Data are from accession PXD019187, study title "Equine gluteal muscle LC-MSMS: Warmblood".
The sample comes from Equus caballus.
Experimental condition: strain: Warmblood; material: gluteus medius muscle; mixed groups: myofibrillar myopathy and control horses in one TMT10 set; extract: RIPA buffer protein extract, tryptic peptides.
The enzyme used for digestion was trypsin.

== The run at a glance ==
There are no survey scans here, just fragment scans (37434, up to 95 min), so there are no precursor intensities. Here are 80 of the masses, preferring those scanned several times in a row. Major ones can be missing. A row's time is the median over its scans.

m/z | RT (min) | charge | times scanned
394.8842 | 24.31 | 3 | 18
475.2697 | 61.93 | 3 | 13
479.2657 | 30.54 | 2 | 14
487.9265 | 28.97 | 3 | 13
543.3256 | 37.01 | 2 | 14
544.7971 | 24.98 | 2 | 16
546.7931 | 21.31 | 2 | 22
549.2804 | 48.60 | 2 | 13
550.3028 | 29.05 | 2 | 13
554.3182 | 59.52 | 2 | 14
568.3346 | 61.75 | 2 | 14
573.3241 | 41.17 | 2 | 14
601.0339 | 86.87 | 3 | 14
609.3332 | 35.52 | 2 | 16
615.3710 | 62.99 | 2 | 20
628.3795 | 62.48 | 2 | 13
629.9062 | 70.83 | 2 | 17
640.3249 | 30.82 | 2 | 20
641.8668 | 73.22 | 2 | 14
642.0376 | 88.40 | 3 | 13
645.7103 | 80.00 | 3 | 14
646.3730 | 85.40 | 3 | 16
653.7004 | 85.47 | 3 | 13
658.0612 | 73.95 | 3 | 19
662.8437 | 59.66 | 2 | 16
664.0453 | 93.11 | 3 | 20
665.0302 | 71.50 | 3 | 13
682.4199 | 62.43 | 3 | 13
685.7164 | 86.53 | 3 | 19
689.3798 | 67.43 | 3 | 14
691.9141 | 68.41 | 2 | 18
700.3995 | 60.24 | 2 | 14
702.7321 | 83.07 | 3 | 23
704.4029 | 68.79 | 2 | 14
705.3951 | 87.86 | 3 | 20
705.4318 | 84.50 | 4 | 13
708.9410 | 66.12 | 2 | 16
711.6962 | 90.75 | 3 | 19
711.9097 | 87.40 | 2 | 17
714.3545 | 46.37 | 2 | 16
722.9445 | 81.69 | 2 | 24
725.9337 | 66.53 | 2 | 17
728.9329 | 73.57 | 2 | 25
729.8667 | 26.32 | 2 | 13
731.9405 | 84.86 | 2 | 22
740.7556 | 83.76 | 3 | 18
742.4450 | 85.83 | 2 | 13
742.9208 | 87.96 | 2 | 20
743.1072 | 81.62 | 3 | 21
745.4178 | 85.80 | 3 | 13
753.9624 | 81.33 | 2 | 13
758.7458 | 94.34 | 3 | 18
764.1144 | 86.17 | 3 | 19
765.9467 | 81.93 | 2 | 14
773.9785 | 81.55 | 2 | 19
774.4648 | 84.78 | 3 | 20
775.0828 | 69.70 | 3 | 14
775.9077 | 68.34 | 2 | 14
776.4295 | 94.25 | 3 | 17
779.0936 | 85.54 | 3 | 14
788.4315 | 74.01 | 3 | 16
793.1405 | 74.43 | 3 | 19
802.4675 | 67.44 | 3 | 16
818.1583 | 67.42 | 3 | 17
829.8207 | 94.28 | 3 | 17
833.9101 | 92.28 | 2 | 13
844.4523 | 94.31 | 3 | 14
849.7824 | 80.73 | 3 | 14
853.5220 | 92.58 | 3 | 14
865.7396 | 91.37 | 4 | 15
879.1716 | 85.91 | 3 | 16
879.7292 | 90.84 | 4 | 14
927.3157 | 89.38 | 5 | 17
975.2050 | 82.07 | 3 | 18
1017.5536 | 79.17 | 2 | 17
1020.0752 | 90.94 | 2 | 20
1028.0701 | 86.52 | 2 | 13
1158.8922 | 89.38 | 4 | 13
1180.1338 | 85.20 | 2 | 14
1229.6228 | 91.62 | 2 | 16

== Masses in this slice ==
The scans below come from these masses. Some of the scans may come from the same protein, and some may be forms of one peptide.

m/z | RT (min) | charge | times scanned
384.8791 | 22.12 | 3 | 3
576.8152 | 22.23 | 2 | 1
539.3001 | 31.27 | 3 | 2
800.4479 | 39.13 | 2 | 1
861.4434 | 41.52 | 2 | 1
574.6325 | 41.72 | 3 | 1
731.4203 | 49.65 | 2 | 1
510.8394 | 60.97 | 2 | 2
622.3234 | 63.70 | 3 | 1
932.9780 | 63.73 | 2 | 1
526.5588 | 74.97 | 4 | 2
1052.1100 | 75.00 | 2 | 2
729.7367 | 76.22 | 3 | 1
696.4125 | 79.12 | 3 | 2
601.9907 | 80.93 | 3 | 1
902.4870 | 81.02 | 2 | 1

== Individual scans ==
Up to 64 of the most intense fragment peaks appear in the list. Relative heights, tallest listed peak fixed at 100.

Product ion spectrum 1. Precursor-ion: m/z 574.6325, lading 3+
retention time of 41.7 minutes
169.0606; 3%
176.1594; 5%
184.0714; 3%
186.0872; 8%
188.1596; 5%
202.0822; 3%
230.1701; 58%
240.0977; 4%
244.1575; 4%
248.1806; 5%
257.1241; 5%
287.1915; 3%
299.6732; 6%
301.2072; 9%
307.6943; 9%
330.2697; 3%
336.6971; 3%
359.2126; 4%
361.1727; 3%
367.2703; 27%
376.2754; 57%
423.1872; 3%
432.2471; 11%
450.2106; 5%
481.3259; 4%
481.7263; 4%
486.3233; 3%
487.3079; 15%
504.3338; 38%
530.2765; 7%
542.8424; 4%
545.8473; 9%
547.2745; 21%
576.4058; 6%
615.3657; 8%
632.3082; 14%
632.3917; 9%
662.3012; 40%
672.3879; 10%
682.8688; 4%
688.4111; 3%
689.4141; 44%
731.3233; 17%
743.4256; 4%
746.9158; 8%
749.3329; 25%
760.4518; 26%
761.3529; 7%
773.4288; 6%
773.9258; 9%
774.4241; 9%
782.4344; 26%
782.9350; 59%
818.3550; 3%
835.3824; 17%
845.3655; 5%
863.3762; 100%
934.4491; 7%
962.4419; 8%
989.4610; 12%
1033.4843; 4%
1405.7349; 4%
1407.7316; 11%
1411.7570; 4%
Annotation: y1+ 376.28, y2+ 504.33, y3+ 632.39, y4+ 689.41, y5+ 760.45, b1+ 301.21, b2+ 432.25, b3+ 547.27, b4+ 662.30, b5+ 749.33, b6+ 863.38, b7+ 962.44, b8+ 1033.48, y2-H2O+ 486.32, y2-NH3+ 487.31, y2-NH3++ 244.16, y3-NH3+ 615.37, y4-NH3+ 672.39, y4-NH3++ 336.70, y5-NH3+ 743.43, b5-H2O+ 731.32, b6-H2O+ 845.37, a6+ 835.38, a7+ 934.45, int. SN-H2O 184.07, int. GQ 186.09, int. SN 202.08, int. QQ 257.12, intact tag 230.17
Match: [+229.1629]-AMDDSNVAGQQK[+229.1629]
Certainty: 99%
Protein: Carnitine O-acetyltransferase (CRAT, A0A3Q2HIU6)

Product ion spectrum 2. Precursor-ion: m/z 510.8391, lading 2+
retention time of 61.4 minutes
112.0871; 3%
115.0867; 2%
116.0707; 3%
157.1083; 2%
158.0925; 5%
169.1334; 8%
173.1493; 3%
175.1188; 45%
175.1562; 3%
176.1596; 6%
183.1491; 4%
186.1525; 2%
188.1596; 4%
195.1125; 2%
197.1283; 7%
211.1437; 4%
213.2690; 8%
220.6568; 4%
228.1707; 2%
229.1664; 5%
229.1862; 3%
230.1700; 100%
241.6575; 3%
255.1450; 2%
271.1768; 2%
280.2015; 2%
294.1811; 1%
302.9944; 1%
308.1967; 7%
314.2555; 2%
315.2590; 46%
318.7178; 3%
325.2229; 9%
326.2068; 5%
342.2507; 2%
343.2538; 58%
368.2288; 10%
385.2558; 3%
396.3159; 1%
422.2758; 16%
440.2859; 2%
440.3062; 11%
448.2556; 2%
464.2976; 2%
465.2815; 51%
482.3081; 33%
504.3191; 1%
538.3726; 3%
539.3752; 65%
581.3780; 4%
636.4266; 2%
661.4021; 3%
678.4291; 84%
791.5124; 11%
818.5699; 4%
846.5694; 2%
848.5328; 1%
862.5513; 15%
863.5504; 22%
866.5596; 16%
Annotation: y1+ 175.12, y3+ 385.26, y4+ 482.31, y4++ 241.66, y5+ 581.38, y6+ 678.43, b1+ 343.25, b2+ 440.31, b3+ 539.38, b4+ 636.43, b6+ 846.57, y1-H2O+ 157.11, y1-NH3+ 158.09, y2-NH3+ 271.18, y3-NH3+ 368.23, y4-H2O+ 464.30, y4-NH3+ 465.28, y6-NH3+ 661.40, a1+ 315.26, a6+ 818.57, int. PV-CO 169.13, int. PL-CO 183.15, int. PP 195.11, int. PV 197.13, int. PL 211.14, int. PVP 294.18, int. PPL 308.20, int. PVPPL 504.32, imm. R-NH3 112.09, intact tag 230.17
Match: [+229.1629]-LPVPPLR
Certainty: 99%
Protein: Carnitine O-acetyltransferase (CRAT, A0A3Q2HIU6)

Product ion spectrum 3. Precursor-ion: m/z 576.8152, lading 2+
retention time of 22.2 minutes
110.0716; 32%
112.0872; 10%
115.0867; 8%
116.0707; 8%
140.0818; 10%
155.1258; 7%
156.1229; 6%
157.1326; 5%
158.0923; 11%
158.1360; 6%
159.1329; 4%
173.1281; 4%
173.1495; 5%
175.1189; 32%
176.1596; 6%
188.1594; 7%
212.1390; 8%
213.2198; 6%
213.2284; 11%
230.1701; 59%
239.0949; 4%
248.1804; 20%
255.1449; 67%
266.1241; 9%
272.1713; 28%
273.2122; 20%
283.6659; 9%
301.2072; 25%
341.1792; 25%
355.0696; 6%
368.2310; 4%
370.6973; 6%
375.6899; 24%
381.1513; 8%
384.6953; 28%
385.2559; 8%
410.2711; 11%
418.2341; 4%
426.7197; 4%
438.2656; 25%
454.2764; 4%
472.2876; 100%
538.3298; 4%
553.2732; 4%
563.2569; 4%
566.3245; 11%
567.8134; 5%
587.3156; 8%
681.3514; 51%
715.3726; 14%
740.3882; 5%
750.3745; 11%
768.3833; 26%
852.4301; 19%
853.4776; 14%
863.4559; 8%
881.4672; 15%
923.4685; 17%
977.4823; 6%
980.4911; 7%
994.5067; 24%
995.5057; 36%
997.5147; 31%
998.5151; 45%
Annotation: y1+ 175.12, y2+ 272.17, y3+ 385.26, y4+ 472.29, y5+ 587.32, y6+ 715.37, y7+ 852.43, y7++ 426.72, b1+ 301.21, b2+ 438.27, b3+ 566.32, b4+ 681.35, b4++ 341.18, b5+ 768.38, b5++ 384.70, b6+ 881.47, y1-NH3+ 158.09, y2-NH3+ 255.14, y3-NH3+ 368.23, y4-H2O+ 454.28, b5-H2O+ 750.37, b5-H2O++ 375.69, b6-H2O+ 863.46, a1+ 273.21, a2+ 410.27, a3+ 538.33, a5+ 740.39, a6+ 853.48, precursor-H2O++ 567.81, int. HQ 266.12, int. HQD 381.15, imm. H 110.07, imm. R-NH3 112.09, intact tag 230.17
Match: [+229.1629]-AHQDSLPR
Certainty: 99%
Protein: Carnitine O-acetyltransferase (CRAT, A0A3Q2HIU6)

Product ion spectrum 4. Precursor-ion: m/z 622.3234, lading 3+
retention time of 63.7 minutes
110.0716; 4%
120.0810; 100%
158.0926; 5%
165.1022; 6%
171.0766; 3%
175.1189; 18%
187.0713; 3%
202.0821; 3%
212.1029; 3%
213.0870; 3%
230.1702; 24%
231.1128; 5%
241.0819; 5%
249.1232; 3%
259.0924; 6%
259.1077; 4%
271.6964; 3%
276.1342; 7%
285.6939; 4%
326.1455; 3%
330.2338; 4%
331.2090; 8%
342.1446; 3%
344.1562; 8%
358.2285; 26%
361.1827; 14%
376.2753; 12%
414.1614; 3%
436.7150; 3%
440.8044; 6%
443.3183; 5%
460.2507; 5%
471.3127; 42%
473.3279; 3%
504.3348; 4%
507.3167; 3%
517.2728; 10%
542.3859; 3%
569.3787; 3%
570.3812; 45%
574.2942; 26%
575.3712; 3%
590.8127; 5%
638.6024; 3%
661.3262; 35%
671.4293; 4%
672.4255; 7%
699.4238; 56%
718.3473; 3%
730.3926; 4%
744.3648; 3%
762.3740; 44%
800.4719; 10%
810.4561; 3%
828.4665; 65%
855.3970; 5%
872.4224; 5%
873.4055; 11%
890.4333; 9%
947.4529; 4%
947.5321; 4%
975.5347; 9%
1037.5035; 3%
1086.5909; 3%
Annotation: y1+ 175.12, y3+ 361.18, y4+ 460.25, y5+ 517.27, y6+ 574.29, y7+ 661.33, y8+ 762.37, y9+ 890.43, y10+ 1037.50, b1+ 358.23, b2+ 471.31, b3+ 570.38, b4+ 699.42, b5+ 828.47, b6+ 975.53, y1-NH3+ 158.09, y3-NH3+ 344.16, y8-H2O+ 744.36, y9-H2O+ 872.42, y9-NH3+ 873.41, y9-H2O++ 436.72, b5-H2O+ 810.46, a1+ 330.23, a2+ 443.32, a3+ 542.39, a4+ 671.43, a5+ 800.47, a6+ 947.53, int. GE 187.07, int. SGG 202.08, int. EE-H2O 241.08, int. EE 259.09, int. FQ 276.13, imm. F 120.08, intact tag 230.17
Match: [+229.1629]-QLVEEFQTSGGVGER
Certainty: 99%
Protein: Carnitine O-acetyltransferase (CRAT, A0A3Q2HIU6)

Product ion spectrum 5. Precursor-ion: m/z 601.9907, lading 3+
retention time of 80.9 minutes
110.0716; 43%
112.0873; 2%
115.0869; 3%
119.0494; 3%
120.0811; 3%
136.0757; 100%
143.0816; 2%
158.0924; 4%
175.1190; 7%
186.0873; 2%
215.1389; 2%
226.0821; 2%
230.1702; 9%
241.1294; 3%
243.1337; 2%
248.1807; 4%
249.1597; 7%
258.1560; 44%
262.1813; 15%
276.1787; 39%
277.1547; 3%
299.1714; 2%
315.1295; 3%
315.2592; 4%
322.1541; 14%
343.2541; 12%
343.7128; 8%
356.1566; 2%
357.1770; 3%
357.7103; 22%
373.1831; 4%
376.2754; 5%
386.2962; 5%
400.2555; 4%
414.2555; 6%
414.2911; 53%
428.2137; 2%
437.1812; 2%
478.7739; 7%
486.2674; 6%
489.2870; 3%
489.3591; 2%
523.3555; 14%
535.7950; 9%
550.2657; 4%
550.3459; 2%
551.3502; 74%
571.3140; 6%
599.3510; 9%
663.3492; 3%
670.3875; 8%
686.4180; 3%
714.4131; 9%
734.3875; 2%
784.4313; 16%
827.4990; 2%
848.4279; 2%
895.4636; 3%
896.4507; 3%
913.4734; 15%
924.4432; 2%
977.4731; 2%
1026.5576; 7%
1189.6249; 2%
Annotation: y1+ 175.12, y2+ 322.15, y3+ 437.18, y4+ 550.27, y5+ 663.35, y6+ 734.39, y7+ 848.43, y8+ 977.47, b1+ 343.25, b2+ 414.29, b3+ 551.35, b3++ 276.18, b4+ 714.41, b4++ 357.71, b5+ 827.50, b5++ 414.26, b6++ 478.77, b7++ 535.80, b8++ 571.31, y1-NH3+ 158.09, y2-CH4SO+ 258.16, y3-CH4SO+ 373.18, y4-CH4SO+ 486.27, y5-CH4SO+ 599.35, y6-CH4SO+ 670.39, y7-CH4SO+ 784.43, y8-CH4SO+ 913.47, y9-CH4SO+ 1026.56, y10-CH4SO+ 1189.62, a1+ 315.26, a2+ 386.30, a3+ 523.36, a4+ 686.42, int. NA 186.09, int. LE-CO 215.14, int. LE 243.13, int. YL-CO 249.16, int. YL 277.15, int. NAL 299.17, int. ENA 315.13, int. LEN 357.18, int. LENA 428.21, imm. H 110.07, imm. R-NH3 112.09, imm. Y 136.08, intact tag 230.17
Match: [+229.1629]-LAHYLENALLDM[+15.9949]R
Certainty: 99%
Protein: Carnitine O-acetyltransferase (CRAT, A0A3Q2HIU6)

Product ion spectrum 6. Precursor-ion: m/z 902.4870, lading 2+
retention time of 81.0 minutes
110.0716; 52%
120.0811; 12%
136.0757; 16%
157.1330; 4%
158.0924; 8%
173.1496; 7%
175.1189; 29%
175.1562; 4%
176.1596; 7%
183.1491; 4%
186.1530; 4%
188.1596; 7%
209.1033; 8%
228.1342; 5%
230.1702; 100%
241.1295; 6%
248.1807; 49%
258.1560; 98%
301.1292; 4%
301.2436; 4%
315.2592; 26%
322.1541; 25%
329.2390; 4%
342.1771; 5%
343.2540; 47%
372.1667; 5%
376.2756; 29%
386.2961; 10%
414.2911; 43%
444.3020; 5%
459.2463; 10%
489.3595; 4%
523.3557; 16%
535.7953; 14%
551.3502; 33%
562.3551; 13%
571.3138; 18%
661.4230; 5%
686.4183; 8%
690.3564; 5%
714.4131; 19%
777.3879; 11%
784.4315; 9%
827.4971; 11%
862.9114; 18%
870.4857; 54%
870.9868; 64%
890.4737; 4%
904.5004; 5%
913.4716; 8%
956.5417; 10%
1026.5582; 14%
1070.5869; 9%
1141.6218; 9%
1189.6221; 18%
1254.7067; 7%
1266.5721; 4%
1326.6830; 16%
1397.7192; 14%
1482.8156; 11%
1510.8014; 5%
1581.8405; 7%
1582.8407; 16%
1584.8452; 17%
The same neutral mass as scan 5, at another charge and at about the same time. Recurring here: that scan's b2+, b3+, b4+, b5+, b7++, b8++, y1+ and y2+.
Annotation: y1+ 175.12, y2+ 322.15, b1+ 343.25, b2+ 414.29, b3+ 551.35, b4+ 714.41, b5+ 827.50, b6+ 956.54, b7+ 1070.59, b7++ 535.80, b8+ 1141.62, b8++ 571.31, b9+ 1254.71, b11+ 1482.82, y1-NH3+ 158.09, y2-CH4SO+ 258.16, y7-CH4SO+ 784.43, y8-CH4SO+ 913.47, y9-CH4SO+ 1026.56, y10-CH4SO+ 1189.62, y11-CH4SO+ 1326.68, y12-CH4SO+ 1397.72, a1+ 315.26, a2+ 386.30, a3+ 523.36, a4+ 686.42, precursor-CH4SO++ 870.49, int. AHY 372.17, imm. H 110.07, imm. Y 136.08, intact tag 230.17, precursor-CH4SO++ M+1 870.99
Match: [+229.1629]-LAHYLENALLDM[+15.9949]R
Certainty: 99%
Protein: Carnitine O-acetyltransferase (CRAT, A0A3Q2HIU6)

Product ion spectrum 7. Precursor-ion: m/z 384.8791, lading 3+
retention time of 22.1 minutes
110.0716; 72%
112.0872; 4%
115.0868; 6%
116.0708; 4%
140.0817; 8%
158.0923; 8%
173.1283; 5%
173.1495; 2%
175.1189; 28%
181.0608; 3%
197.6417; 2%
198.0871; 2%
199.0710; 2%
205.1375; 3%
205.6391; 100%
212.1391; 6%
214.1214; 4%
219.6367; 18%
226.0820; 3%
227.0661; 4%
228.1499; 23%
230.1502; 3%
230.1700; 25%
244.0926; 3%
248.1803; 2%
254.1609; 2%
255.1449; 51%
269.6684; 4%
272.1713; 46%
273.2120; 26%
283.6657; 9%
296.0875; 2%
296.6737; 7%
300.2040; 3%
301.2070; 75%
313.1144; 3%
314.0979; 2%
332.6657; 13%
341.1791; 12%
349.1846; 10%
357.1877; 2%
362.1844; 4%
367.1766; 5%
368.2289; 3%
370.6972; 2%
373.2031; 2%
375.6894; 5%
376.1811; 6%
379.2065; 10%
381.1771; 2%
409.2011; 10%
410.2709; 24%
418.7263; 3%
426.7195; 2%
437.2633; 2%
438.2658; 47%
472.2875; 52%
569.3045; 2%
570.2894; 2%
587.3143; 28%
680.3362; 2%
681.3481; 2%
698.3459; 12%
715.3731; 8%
The same neutral mass as scan 3, at another charge and at about the same time. Recurring here: that scan's b4+, b4++, y1+, y2+, y4+, y5+, y6+ and y7++.
Annotation: y1+ 175.12, y2+ 272.17, y4+ 472.29, y5+ 587.31, y6+ 715.37, y7++ 426.72, b1+ 301.21, b2+ 438.27, b2++ 219.64, b3++ 283.67, b4+ 681.35, b4++ 341.18, y1-NH3+ 158.09, y2-H2O+ 254.16, y2-NH3+ 255.14, y3-NH3+ 368.23, y5-H2O+ 569.30, y5-NH3+ 570.29, y6-NH3+ 698.35, y6-H2O++ 349.18, b4-NH3++ 332.67, b5-H2O++ 375.69, b5-NH3++ 376.18, a1+ 273.21, a2+ 410.27, precursor-NH3+++ 379.21, int. QD 244.09, imm. H 110.07, imm. R-NH3 112.09, intact tag 230.17
Match: [+229.1629]-AHQDSLPR
Certainty: 99%
Protein: Carnitine O-acetyltransferase (CRAT, A0A3Q2HIU6)

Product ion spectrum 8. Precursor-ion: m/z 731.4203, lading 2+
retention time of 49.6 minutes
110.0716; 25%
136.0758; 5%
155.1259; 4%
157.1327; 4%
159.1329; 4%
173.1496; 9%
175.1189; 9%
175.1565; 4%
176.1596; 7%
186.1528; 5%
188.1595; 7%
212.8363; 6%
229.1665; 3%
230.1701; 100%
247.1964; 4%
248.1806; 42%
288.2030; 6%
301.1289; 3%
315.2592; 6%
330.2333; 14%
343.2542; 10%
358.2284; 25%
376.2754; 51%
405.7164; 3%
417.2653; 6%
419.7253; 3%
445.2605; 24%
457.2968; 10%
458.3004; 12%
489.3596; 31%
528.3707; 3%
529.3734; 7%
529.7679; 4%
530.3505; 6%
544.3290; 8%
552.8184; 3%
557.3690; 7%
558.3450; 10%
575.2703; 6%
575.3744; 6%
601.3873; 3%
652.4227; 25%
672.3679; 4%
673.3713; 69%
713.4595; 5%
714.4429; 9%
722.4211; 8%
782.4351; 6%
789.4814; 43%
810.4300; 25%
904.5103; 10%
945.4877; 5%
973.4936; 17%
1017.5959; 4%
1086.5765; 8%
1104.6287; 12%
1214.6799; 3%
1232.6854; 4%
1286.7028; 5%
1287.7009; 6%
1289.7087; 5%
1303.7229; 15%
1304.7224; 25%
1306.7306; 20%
Annotation: y1+ 376.28, y2+ 489.36, y3+ 652.42, y4+ 789.48, y5+ 904.51, y6+ 1017.60, y7+ 1104.63, y7++ 552.82, b1+ 358.23, b2+ 445.26, b3+ 558.35, b4+ 673.37, b5+ 810.43, b5++ 405.72, b6+ 973.49, b7+ 1086.58, a1+ 330.23, a2+ 417.27, a3+ 530.35, a5+ 782.44, a6+ 945.49, precursor-H2O++ 722.42, int. HY 301.13, imm. H 110.07, imm. Y 136.08, intact tag 230.17
Match: [+229.1629]-QSLDHYLK[+229.1629]
Certainty: 99%
Protein: Carnitine O-acetyltransferase (CRAT, A0A3Q2HIU6)

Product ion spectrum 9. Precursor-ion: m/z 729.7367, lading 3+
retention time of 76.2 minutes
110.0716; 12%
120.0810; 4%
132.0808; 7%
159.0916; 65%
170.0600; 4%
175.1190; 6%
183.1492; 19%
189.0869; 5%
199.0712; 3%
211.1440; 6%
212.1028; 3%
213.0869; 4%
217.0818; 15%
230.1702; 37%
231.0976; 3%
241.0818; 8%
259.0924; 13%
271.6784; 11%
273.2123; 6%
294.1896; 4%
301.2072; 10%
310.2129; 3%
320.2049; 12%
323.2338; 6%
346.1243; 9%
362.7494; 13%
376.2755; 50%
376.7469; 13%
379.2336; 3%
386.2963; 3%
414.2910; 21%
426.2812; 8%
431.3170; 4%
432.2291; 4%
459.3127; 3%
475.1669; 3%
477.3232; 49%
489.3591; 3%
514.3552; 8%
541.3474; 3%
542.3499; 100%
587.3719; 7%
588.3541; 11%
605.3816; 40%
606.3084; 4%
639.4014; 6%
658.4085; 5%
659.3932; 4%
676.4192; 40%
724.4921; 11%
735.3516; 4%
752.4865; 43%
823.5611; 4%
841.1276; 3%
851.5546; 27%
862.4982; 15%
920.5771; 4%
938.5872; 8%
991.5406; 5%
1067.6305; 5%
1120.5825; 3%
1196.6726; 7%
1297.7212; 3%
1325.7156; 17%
Annotation: y1+ 376.28, y2+ 477.32, y3+ 605.38, y4+ 676.42, y5+ 862.50, y6+ 991.54, y7+ 1120.58, b1+ 301.21, b2+ 414.29, b3+ 542.35, b4+ 639.40, b5+ 752.49, b6+ 851.55, b7+ 938.59, b8+ 1067.63, b9+ 1196.67, b10+ 1325.72, y2-H2O+ 459.31, y3-H2O+ 587.37, y3-NH3+ 588.35, y3-H2O++ 294.19, y4-H2O+ 658.41, y4-NH3+ 659.39, b7-H2O+ 920.58, a1+ 273.21, a2+ 386.30, a3+ 514.36, a5+ 724.49, a6+ 823.56, a10+ 1297.72, int. PI-CO 183.15, int. SE-CO 189.09, int. SE-H2O 199.07, int. PI 211.14, int. SE 217.08, int. EE-CO 231.10, int. EE-H2O 241.08, int. EE 259.09, int. PIV 310.21, int. SEE 346.12, int. SEEE 475.17, imm. W 159.09, intact tag 230.17
Match: [+229.1629]-ALQPIVSEEEWAQTK[+229.1629]
Certainty: 99%
Protein: Carnitine O-acetyltransferase (CRAT, A0A3Q2HIU6)

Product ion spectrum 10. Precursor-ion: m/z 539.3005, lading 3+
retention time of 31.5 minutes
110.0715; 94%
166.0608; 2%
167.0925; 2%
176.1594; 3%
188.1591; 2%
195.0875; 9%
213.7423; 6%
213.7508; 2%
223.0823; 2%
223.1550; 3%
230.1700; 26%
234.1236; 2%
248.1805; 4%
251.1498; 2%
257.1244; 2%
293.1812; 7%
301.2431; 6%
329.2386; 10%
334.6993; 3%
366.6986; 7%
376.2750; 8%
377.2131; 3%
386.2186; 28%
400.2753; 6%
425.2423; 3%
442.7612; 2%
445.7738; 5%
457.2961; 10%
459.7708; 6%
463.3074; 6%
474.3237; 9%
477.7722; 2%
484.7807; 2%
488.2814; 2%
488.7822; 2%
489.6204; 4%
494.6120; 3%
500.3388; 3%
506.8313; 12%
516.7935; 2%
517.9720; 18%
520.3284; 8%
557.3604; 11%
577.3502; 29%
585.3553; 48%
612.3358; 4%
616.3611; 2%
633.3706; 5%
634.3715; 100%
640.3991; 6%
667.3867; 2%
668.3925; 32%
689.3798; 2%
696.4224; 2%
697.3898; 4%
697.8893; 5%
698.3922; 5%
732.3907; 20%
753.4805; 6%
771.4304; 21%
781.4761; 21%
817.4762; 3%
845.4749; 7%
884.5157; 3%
Annotation: y1+ 376.28, y2+ 463.31, y3+ 520.33, y4+ 577.35, y5+ 634.37, y6+ 771.43, y6++ 386.22, y7+ 884.52, y7++ 442.76, b1+ 329.24, b2+ 400.28, b3+ 457.30, b4+ 585.36, b5+ 732.39, b6+ 845.47, y2-H2O++ 223.16, y5-H2O+ 616.36, y6-H2O++ 377.21, b5-CH4SO+ 668.39, b6-CH4SO+ 781.48, a1+ 301.24, a4+ 557.36, a6+ 817.48, precursor-CH4SO+++ 517.97, int. HG-CO 167.09, int. HG 195.09, int. LH 251.15, int. AGQ 257.12, imm. H 110.07, intact tag 230.17
Match: [+229.1629]-VAGQM[+15.9949]LHGGGSK[+229.1629]
Certainty: 99%
Protein: Carnitine O-acetyltransferase (CRAT, A0A3Q2HIU6)

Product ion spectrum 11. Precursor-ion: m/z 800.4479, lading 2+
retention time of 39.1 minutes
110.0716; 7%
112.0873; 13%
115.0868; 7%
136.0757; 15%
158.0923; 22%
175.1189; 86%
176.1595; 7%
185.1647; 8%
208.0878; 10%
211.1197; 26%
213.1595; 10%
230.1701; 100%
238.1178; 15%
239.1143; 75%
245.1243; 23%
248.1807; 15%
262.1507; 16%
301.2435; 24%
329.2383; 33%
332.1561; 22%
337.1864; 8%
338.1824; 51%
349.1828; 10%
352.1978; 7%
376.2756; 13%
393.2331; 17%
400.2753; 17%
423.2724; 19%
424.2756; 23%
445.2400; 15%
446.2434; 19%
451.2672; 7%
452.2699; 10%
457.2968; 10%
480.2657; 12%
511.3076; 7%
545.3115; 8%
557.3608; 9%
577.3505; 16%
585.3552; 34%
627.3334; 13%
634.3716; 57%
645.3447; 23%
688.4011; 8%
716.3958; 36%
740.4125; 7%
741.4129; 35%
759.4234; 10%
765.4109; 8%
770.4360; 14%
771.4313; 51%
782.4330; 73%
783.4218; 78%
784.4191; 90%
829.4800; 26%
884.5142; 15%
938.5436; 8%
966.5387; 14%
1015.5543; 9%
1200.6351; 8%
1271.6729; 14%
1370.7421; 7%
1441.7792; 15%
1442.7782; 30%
Relative to scan 10, this peptide measures about 16.00 Da lighter. Shared peaks include that scan's b2+, b3+, b4+, y1+, y4+, y5+, y6+ and y7+. Moved by the same mass: scan 10's b5+ to 716.40, b6+ to 829.48.
Annotation: y1+ 376.28, y4+ 577.35, y5+ 634.37, y6+ 771.43, y7+ 884.51, y8+ 1015.55, y10+ 1200.64, y11+ 1271.67, b1+ 329.24, b2+ 400.28, b3+ 457.30, b4+ 585.36, b5+ 716.40, b6+ 829.48, b7+ 966.54, y11-H2O++ 627.33, a1+ 301.24, a4+ 557.36, a5+ 688.40, a7+ 938.54, imm. H 110.07, intact tag 230.17
Match: [+229.1629]-VAGQMLHGGGSK[+229.1629]
Certainty: 99%
Protein: Carnitine O-acetyltransferase (CRAT, A0A3Q2HIU6)

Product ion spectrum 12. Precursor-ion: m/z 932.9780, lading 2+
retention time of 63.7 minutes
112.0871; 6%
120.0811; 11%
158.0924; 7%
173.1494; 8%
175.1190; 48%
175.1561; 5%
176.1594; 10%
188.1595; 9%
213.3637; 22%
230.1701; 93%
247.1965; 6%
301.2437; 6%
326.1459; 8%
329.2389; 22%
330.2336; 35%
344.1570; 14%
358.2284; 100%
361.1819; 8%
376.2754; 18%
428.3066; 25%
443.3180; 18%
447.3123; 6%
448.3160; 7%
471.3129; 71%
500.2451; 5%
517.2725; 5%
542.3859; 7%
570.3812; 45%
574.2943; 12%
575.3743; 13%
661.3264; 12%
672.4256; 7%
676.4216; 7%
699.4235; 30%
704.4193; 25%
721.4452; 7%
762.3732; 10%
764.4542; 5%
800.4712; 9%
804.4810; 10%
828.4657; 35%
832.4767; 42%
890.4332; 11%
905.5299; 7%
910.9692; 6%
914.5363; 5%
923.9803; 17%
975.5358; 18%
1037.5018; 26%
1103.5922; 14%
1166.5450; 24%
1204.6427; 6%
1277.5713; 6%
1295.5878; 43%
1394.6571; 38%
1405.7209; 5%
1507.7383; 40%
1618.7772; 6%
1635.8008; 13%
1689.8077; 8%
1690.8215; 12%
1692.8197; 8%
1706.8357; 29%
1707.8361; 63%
Same neutral mass as scan 4, in a different charge state and at about the same time. Shared peaks include scan 4's y1+, y3+, y5+, y6+, y7+, y8+, y9+ and y10+.
Annotation: y1+ 175.12, y3+ 361.18, y5+ 517.27, y6+ 574.29, y7+ 661.33, y8+ 762.37, y9+ 890.43, y10+ 1037.50, y11+ 1166.55, y12+ 1295.59, y13+ 1394.66, y14+ 1507.74, b1+ 358.23, b2+ 471.31, b3+ 570.38, b4+ 699.42, b5+ 828.47, b6+ 975.54, b7+ 1103.59, b8+ 1204.64, b11+ 1405.72, y1-NH3+ 158.09, y3-NH3+ 344.16, y5-NH3+ 500.25, y12-H2O+ 1277.57, a1+ 330.23, a2+ 443.32, a3+ 542.39, a5+ 800.47, precursor-H2O++ 923.98, imm. R-NH3 112.09, imm. F 120.08, intact tag 230.17
Match: [+229.1629]-QLVEEFQTSGGVGER
Certainty: 99%
Protein: Carnitine O-acetyltransferase (CRAT, A0A3Q2HIU6)

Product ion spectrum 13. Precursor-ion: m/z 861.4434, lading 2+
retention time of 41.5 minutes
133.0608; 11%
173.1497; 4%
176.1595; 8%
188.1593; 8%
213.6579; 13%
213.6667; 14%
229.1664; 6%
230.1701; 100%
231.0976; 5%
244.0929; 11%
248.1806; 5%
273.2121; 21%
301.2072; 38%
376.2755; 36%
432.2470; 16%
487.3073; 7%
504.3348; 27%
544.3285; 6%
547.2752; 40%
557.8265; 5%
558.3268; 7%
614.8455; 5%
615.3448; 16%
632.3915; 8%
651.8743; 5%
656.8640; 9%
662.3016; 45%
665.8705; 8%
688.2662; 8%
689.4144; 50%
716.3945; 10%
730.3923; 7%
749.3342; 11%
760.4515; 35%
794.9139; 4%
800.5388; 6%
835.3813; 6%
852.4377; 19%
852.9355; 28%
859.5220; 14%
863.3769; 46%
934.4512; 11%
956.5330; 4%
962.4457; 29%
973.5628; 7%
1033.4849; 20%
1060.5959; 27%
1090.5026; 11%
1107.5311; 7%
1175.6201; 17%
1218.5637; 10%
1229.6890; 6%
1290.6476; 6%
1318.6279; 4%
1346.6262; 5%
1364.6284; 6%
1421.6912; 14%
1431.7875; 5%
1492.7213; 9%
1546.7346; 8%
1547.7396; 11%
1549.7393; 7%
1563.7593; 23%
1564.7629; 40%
Same neutral mass as scan 1, at another charge and at about the same time. Recurring here: scan 1's b6+, b7+, b8+, y1+, y2+, y3+, y4+ and y5+.
Annotation: y1+ 376.28, y2+ 504.33, y3+ 632.39, y4+ 689.41, y5+ 760.45, y6+ 859.52, y7+ 973.56, y8+ 1060.60, y9+ 1175.62, y10+ 1290.65, y11+ 1421.69, b1+ 301.21, b2+ 432.25, b3+ 547.28, b4+ 662.30, b5+ 749.33, b6+ 863.38, b7+ 962.45, b8+ 1033.48, b9+ 1090.50, b10+ 1218.56, b11+ 1346.63, y2-NH3+ 487.31, y7-NH3+ 956.53, a1+ 273.21, a6+ 835.38, a7+ 934.45, a11+ 1318.63, precursor-H2O++ 852.44, precursor-NH3++ 852.94, intact tag 230.17
Match: [+229.1629]-AMDDSNVAGQQK[+229.1629]
Certainty: 99%
Protein: Carnitine O-acetyltransferase (CRAT, A0A3Q2HIU6)

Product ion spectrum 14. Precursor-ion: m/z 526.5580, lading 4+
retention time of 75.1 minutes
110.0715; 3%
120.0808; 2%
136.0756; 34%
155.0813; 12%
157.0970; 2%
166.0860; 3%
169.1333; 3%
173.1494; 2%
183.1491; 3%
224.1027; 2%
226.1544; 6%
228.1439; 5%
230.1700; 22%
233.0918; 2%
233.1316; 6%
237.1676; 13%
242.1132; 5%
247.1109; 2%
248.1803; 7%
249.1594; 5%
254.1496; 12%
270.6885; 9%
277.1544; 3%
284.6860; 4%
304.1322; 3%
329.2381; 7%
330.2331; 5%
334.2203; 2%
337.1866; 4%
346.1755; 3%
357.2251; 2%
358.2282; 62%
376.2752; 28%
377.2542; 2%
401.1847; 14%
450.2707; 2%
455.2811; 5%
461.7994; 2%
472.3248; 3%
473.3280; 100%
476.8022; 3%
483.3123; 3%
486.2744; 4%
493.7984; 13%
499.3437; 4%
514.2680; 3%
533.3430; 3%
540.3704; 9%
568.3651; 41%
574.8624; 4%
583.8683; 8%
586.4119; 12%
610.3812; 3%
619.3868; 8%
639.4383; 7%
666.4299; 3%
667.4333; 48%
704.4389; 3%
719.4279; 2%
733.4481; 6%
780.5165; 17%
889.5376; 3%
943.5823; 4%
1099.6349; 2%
Annotation: y1+ 376.28, y2+ 473.33, y2++ 237.17, y3+ 586.41, y4+ 733.45, y6+ 889.54, y7++ 493.80, b1+ 358.23, b2+ 455.28, b3+ 568.37, b4+ 667.43, b5+ 780.52, b6+ 943.58, y7-CH4SO++ 461.80, b8-H2O+ 1099.63, a1+ 330.23, a3+ 540.37, a4+ 639.44, int. PG 155.08, int. GV 157.10, int. SPG-H2O 224.10, int. SPG 242.11, int. VM[+15.9949] 247.11, int. IY-CO 249.16, int. PGV 254.15, int. IY 277.15, int. GVM[+15.9949] 304.13, int. PGVM[+15.9949] 401.18, int. PGVM[+15.9949]L 514.27, imm. Y 136.08, intact tag 230.17
Match: [+229.1629]-QPLVIYSSPGVM[+15.9949]LPK[+229.1629]
Certainty: 99%
Protein: Carnitine O-acetyltransferase (CRAT, A0A3Q2HIU6)

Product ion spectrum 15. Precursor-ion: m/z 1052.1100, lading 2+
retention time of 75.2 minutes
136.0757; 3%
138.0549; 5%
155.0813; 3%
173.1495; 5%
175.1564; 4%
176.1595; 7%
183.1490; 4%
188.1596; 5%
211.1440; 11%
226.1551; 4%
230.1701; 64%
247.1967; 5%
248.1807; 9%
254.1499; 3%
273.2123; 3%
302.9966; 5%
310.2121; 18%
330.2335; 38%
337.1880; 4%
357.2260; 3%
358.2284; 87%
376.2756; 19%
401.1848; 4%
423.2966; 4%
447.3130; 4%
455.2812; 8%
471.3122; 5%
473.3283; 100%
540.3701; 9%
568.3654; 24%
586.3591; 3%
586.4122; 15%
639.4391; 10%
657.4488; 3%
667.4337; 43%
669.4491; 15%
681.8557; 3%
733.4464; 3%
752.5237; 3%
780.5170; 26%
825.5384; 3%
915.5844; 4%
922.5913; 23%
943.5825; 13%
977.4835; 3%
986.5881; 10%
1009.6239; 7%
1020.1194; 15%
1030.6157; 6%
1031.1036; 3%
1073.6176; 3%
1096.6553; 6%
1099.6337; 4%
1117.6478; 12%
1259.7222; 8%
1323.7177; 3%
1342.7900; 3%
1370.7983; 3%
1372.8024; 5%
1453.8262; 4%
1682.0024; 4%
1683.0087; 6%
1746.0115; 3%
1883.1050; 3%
The same neutral mass as scan 14, at another charge and at about the same time. The peaks in common include scan 14's b3+, b4+, b5+, b6+, y1+, y2+, y3+ and y4+.
Annotation: y1+ 376.28, y2+ 473.33, y3+ 586.41, y4+ 733.45, y7+ 986.59, y8+ 1073.62, y10+ 1323.72, y14+ 1746.01, b1+ 358.23, b2+ 455.28, b3+ 568.37, b4+ 667.43, b5+ 780.52, b6+ 943.58, b7+ 1030.62, b8+ 1117.65, b11+ 1370.80, y4-CH4SO+ 669.45, y6-CH4SO+ 825.54, y7-CH4SO+ 922.59, y8-CH4SO+ 1009.62, y9-CH4SO+ 1096.66, y10-CH4SO+ 1259.72, y11-CH4SO+ 1372.80, y14-CH4SO+ 1682.00, b8-H2O+ 1099.63, b12-CH4SO+ 1453.83, a1+ 330.23, a3+ 540.37, a4+ 639.44, a5+ 752.52, a6+ 915.58, a11+ 1342.79, precursor-CH4SO++ 1020.12, int. PG 155.08, int. PL-CO 183.15, int. PL 211.14, int. PGV 254.15, int. PLV 310.21, int. PGVM[+15.9949] 401.18, int. PLVI 423.30, int. PLVIY 586.36, imm. Y 136.08, intact tag 230.17, y14-CH4SO+ M+1 1683.01
Match: [+229.1629]-QPLVIYSSPGVM[+15.9949]LPK[+229.1629]
Certainty: 99%
Protein: Carnitine O-acetyltransferase (CRAT, A0A3Q2HIU6)

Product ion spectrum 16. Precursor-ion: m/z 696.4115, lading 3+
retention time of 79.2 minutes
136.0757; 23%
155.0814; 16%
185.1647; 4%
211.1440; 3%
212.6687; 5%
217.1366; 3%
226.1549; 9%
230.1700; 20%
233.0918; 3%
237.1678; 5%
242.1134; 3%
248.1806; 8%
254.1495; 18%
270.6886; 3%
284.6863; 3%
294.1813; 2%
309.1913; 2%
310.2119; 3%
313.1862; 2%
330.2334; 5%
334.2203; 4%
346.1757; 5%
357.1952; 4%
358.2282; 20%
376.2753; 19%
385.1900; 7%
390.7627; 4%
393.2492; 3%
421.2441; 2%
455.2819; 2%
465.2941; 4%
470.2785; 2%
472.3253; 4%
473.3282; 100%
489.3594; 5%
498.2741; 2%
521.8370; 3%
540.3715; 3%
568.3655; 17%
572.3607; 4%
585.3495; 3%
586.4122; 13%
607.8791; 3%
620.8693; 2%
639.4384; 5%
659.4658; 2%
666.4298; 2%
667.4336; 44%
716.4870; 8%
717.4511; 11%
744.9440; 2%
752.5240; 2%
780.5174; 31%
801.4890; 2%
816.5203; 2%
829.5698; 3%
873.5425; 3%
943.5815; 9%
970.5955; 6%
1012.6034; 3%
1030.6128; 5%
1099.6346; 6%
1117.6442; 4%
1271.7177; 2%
Relative to scan 14, the neutral mass is about 15.99 Da lighter. Recurring here: that scan's b3+, b4+, b5+, b6+, y1+, y2+, y2++ and y3+. Moved by the same mass: that scan's y4+ to 717.45, y6+ to 873.54.
Annotation: y1+ 376.28, y2+ 473.33, y2++ 237.17, y3+ 586.41, y4+ 717.45, y5+ 816.52, y6+ 873.54, y7+ 970.60, b1+ 358.23, b2+ 455.28, b3+ 568.37, b4+ 667.43, b5+ 780.52, b6+ 943.58, b7+ 1030.61, b8+ 1117.64, b10+ 1271.72, b7-H2O+ 1012.60, b8-H2O+ 1099.63, a1+ 330.23, a3+ 540.37, a4+ 639.44, a5+ 752.52, int. PG 155.08, int. PL 211.14, int. SPG 242.11, int. PGV 254.15, int. PLV 310.21, int. PGVM 385.19, int. PGVML 498.27, imm. Y 136.08, intact tag 230.17
Match: [+229.1629]-QPLVIYSSPGVMLPK[+229.1629]
Certainty: 99%
Protein: Carnitine O-acetyltransferase (CRAT, A0A3Q2HIU6)

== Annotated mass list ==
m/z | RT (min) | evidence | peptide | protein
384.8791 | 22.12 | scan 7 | [+229.1629]-AHQDSLPR | CRAT
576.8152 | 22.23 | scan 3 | [+229.1629]-AHQDSLPR | CRAT
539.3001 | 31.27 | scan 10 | [+229.1629]-VAGQM[+15.9949]LHGGGSK[+229.1629] | CRAT
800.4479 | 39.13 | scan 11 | [+229.1629]-VAGQMLHGGGSK[+229.1629] | CRAT
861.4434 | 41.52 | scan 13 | [+229.1629]-AMDDSNVAGQQK[+229.1629] | CRAT
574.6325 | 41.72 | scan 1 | [+229.1629]-AMDDSNVAGQQK[+229.1629] | CRAT
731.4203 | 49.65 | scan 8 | [+229.1629]-QSLDHYLK[+229.1629] | CRAT
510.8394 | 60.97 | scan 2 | [+229.1629]-LPVPPLR | CRAT
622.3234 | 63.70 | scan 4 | [+229.1629]-QLVEEFQTSGGVGER | CRAT
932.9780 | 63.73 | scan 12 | [+229.1629]-QLVEEFQTSGGVGER | CRAT
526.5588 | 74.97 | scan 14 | [+229.1629]-QPLVIYSSPGVM[+15.9949]LPK[+229.1629] | CRAT
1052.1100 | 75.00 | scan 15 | [+229.1629]-QPLVIYSSPGVM[+15.9949]LPK[+229.1629] | CRAT
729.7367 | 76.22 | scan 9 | [+229.1629]-ALQPIVSEEEWAQTK[+229.1629] | CRAT
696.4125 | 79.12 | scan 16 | [+229.1629]-QPLVIYSSPGVMLPK[+229.1629] | CRAT
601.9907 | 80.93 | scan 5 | [+229.1629]-LAHYLENALLDM[+15.9949]R | CRAT
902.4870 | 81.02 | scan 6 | [+229.1629]-LAHYLENALLDM[+15.9949]R | CRAT

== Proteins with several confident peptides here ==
- Scans 1, 2, 3, 4, 5, 6, 7, 8, 9, 10, 11, 12, 13, 14, 15 and 16: 9 peptides of Carnitine O-acetyltransferase (CRAT, A0A3Q2HIU6). These scans cover residues 32-84, 114-128, 306-317, 483-494 and 605-617 of its 628 residues.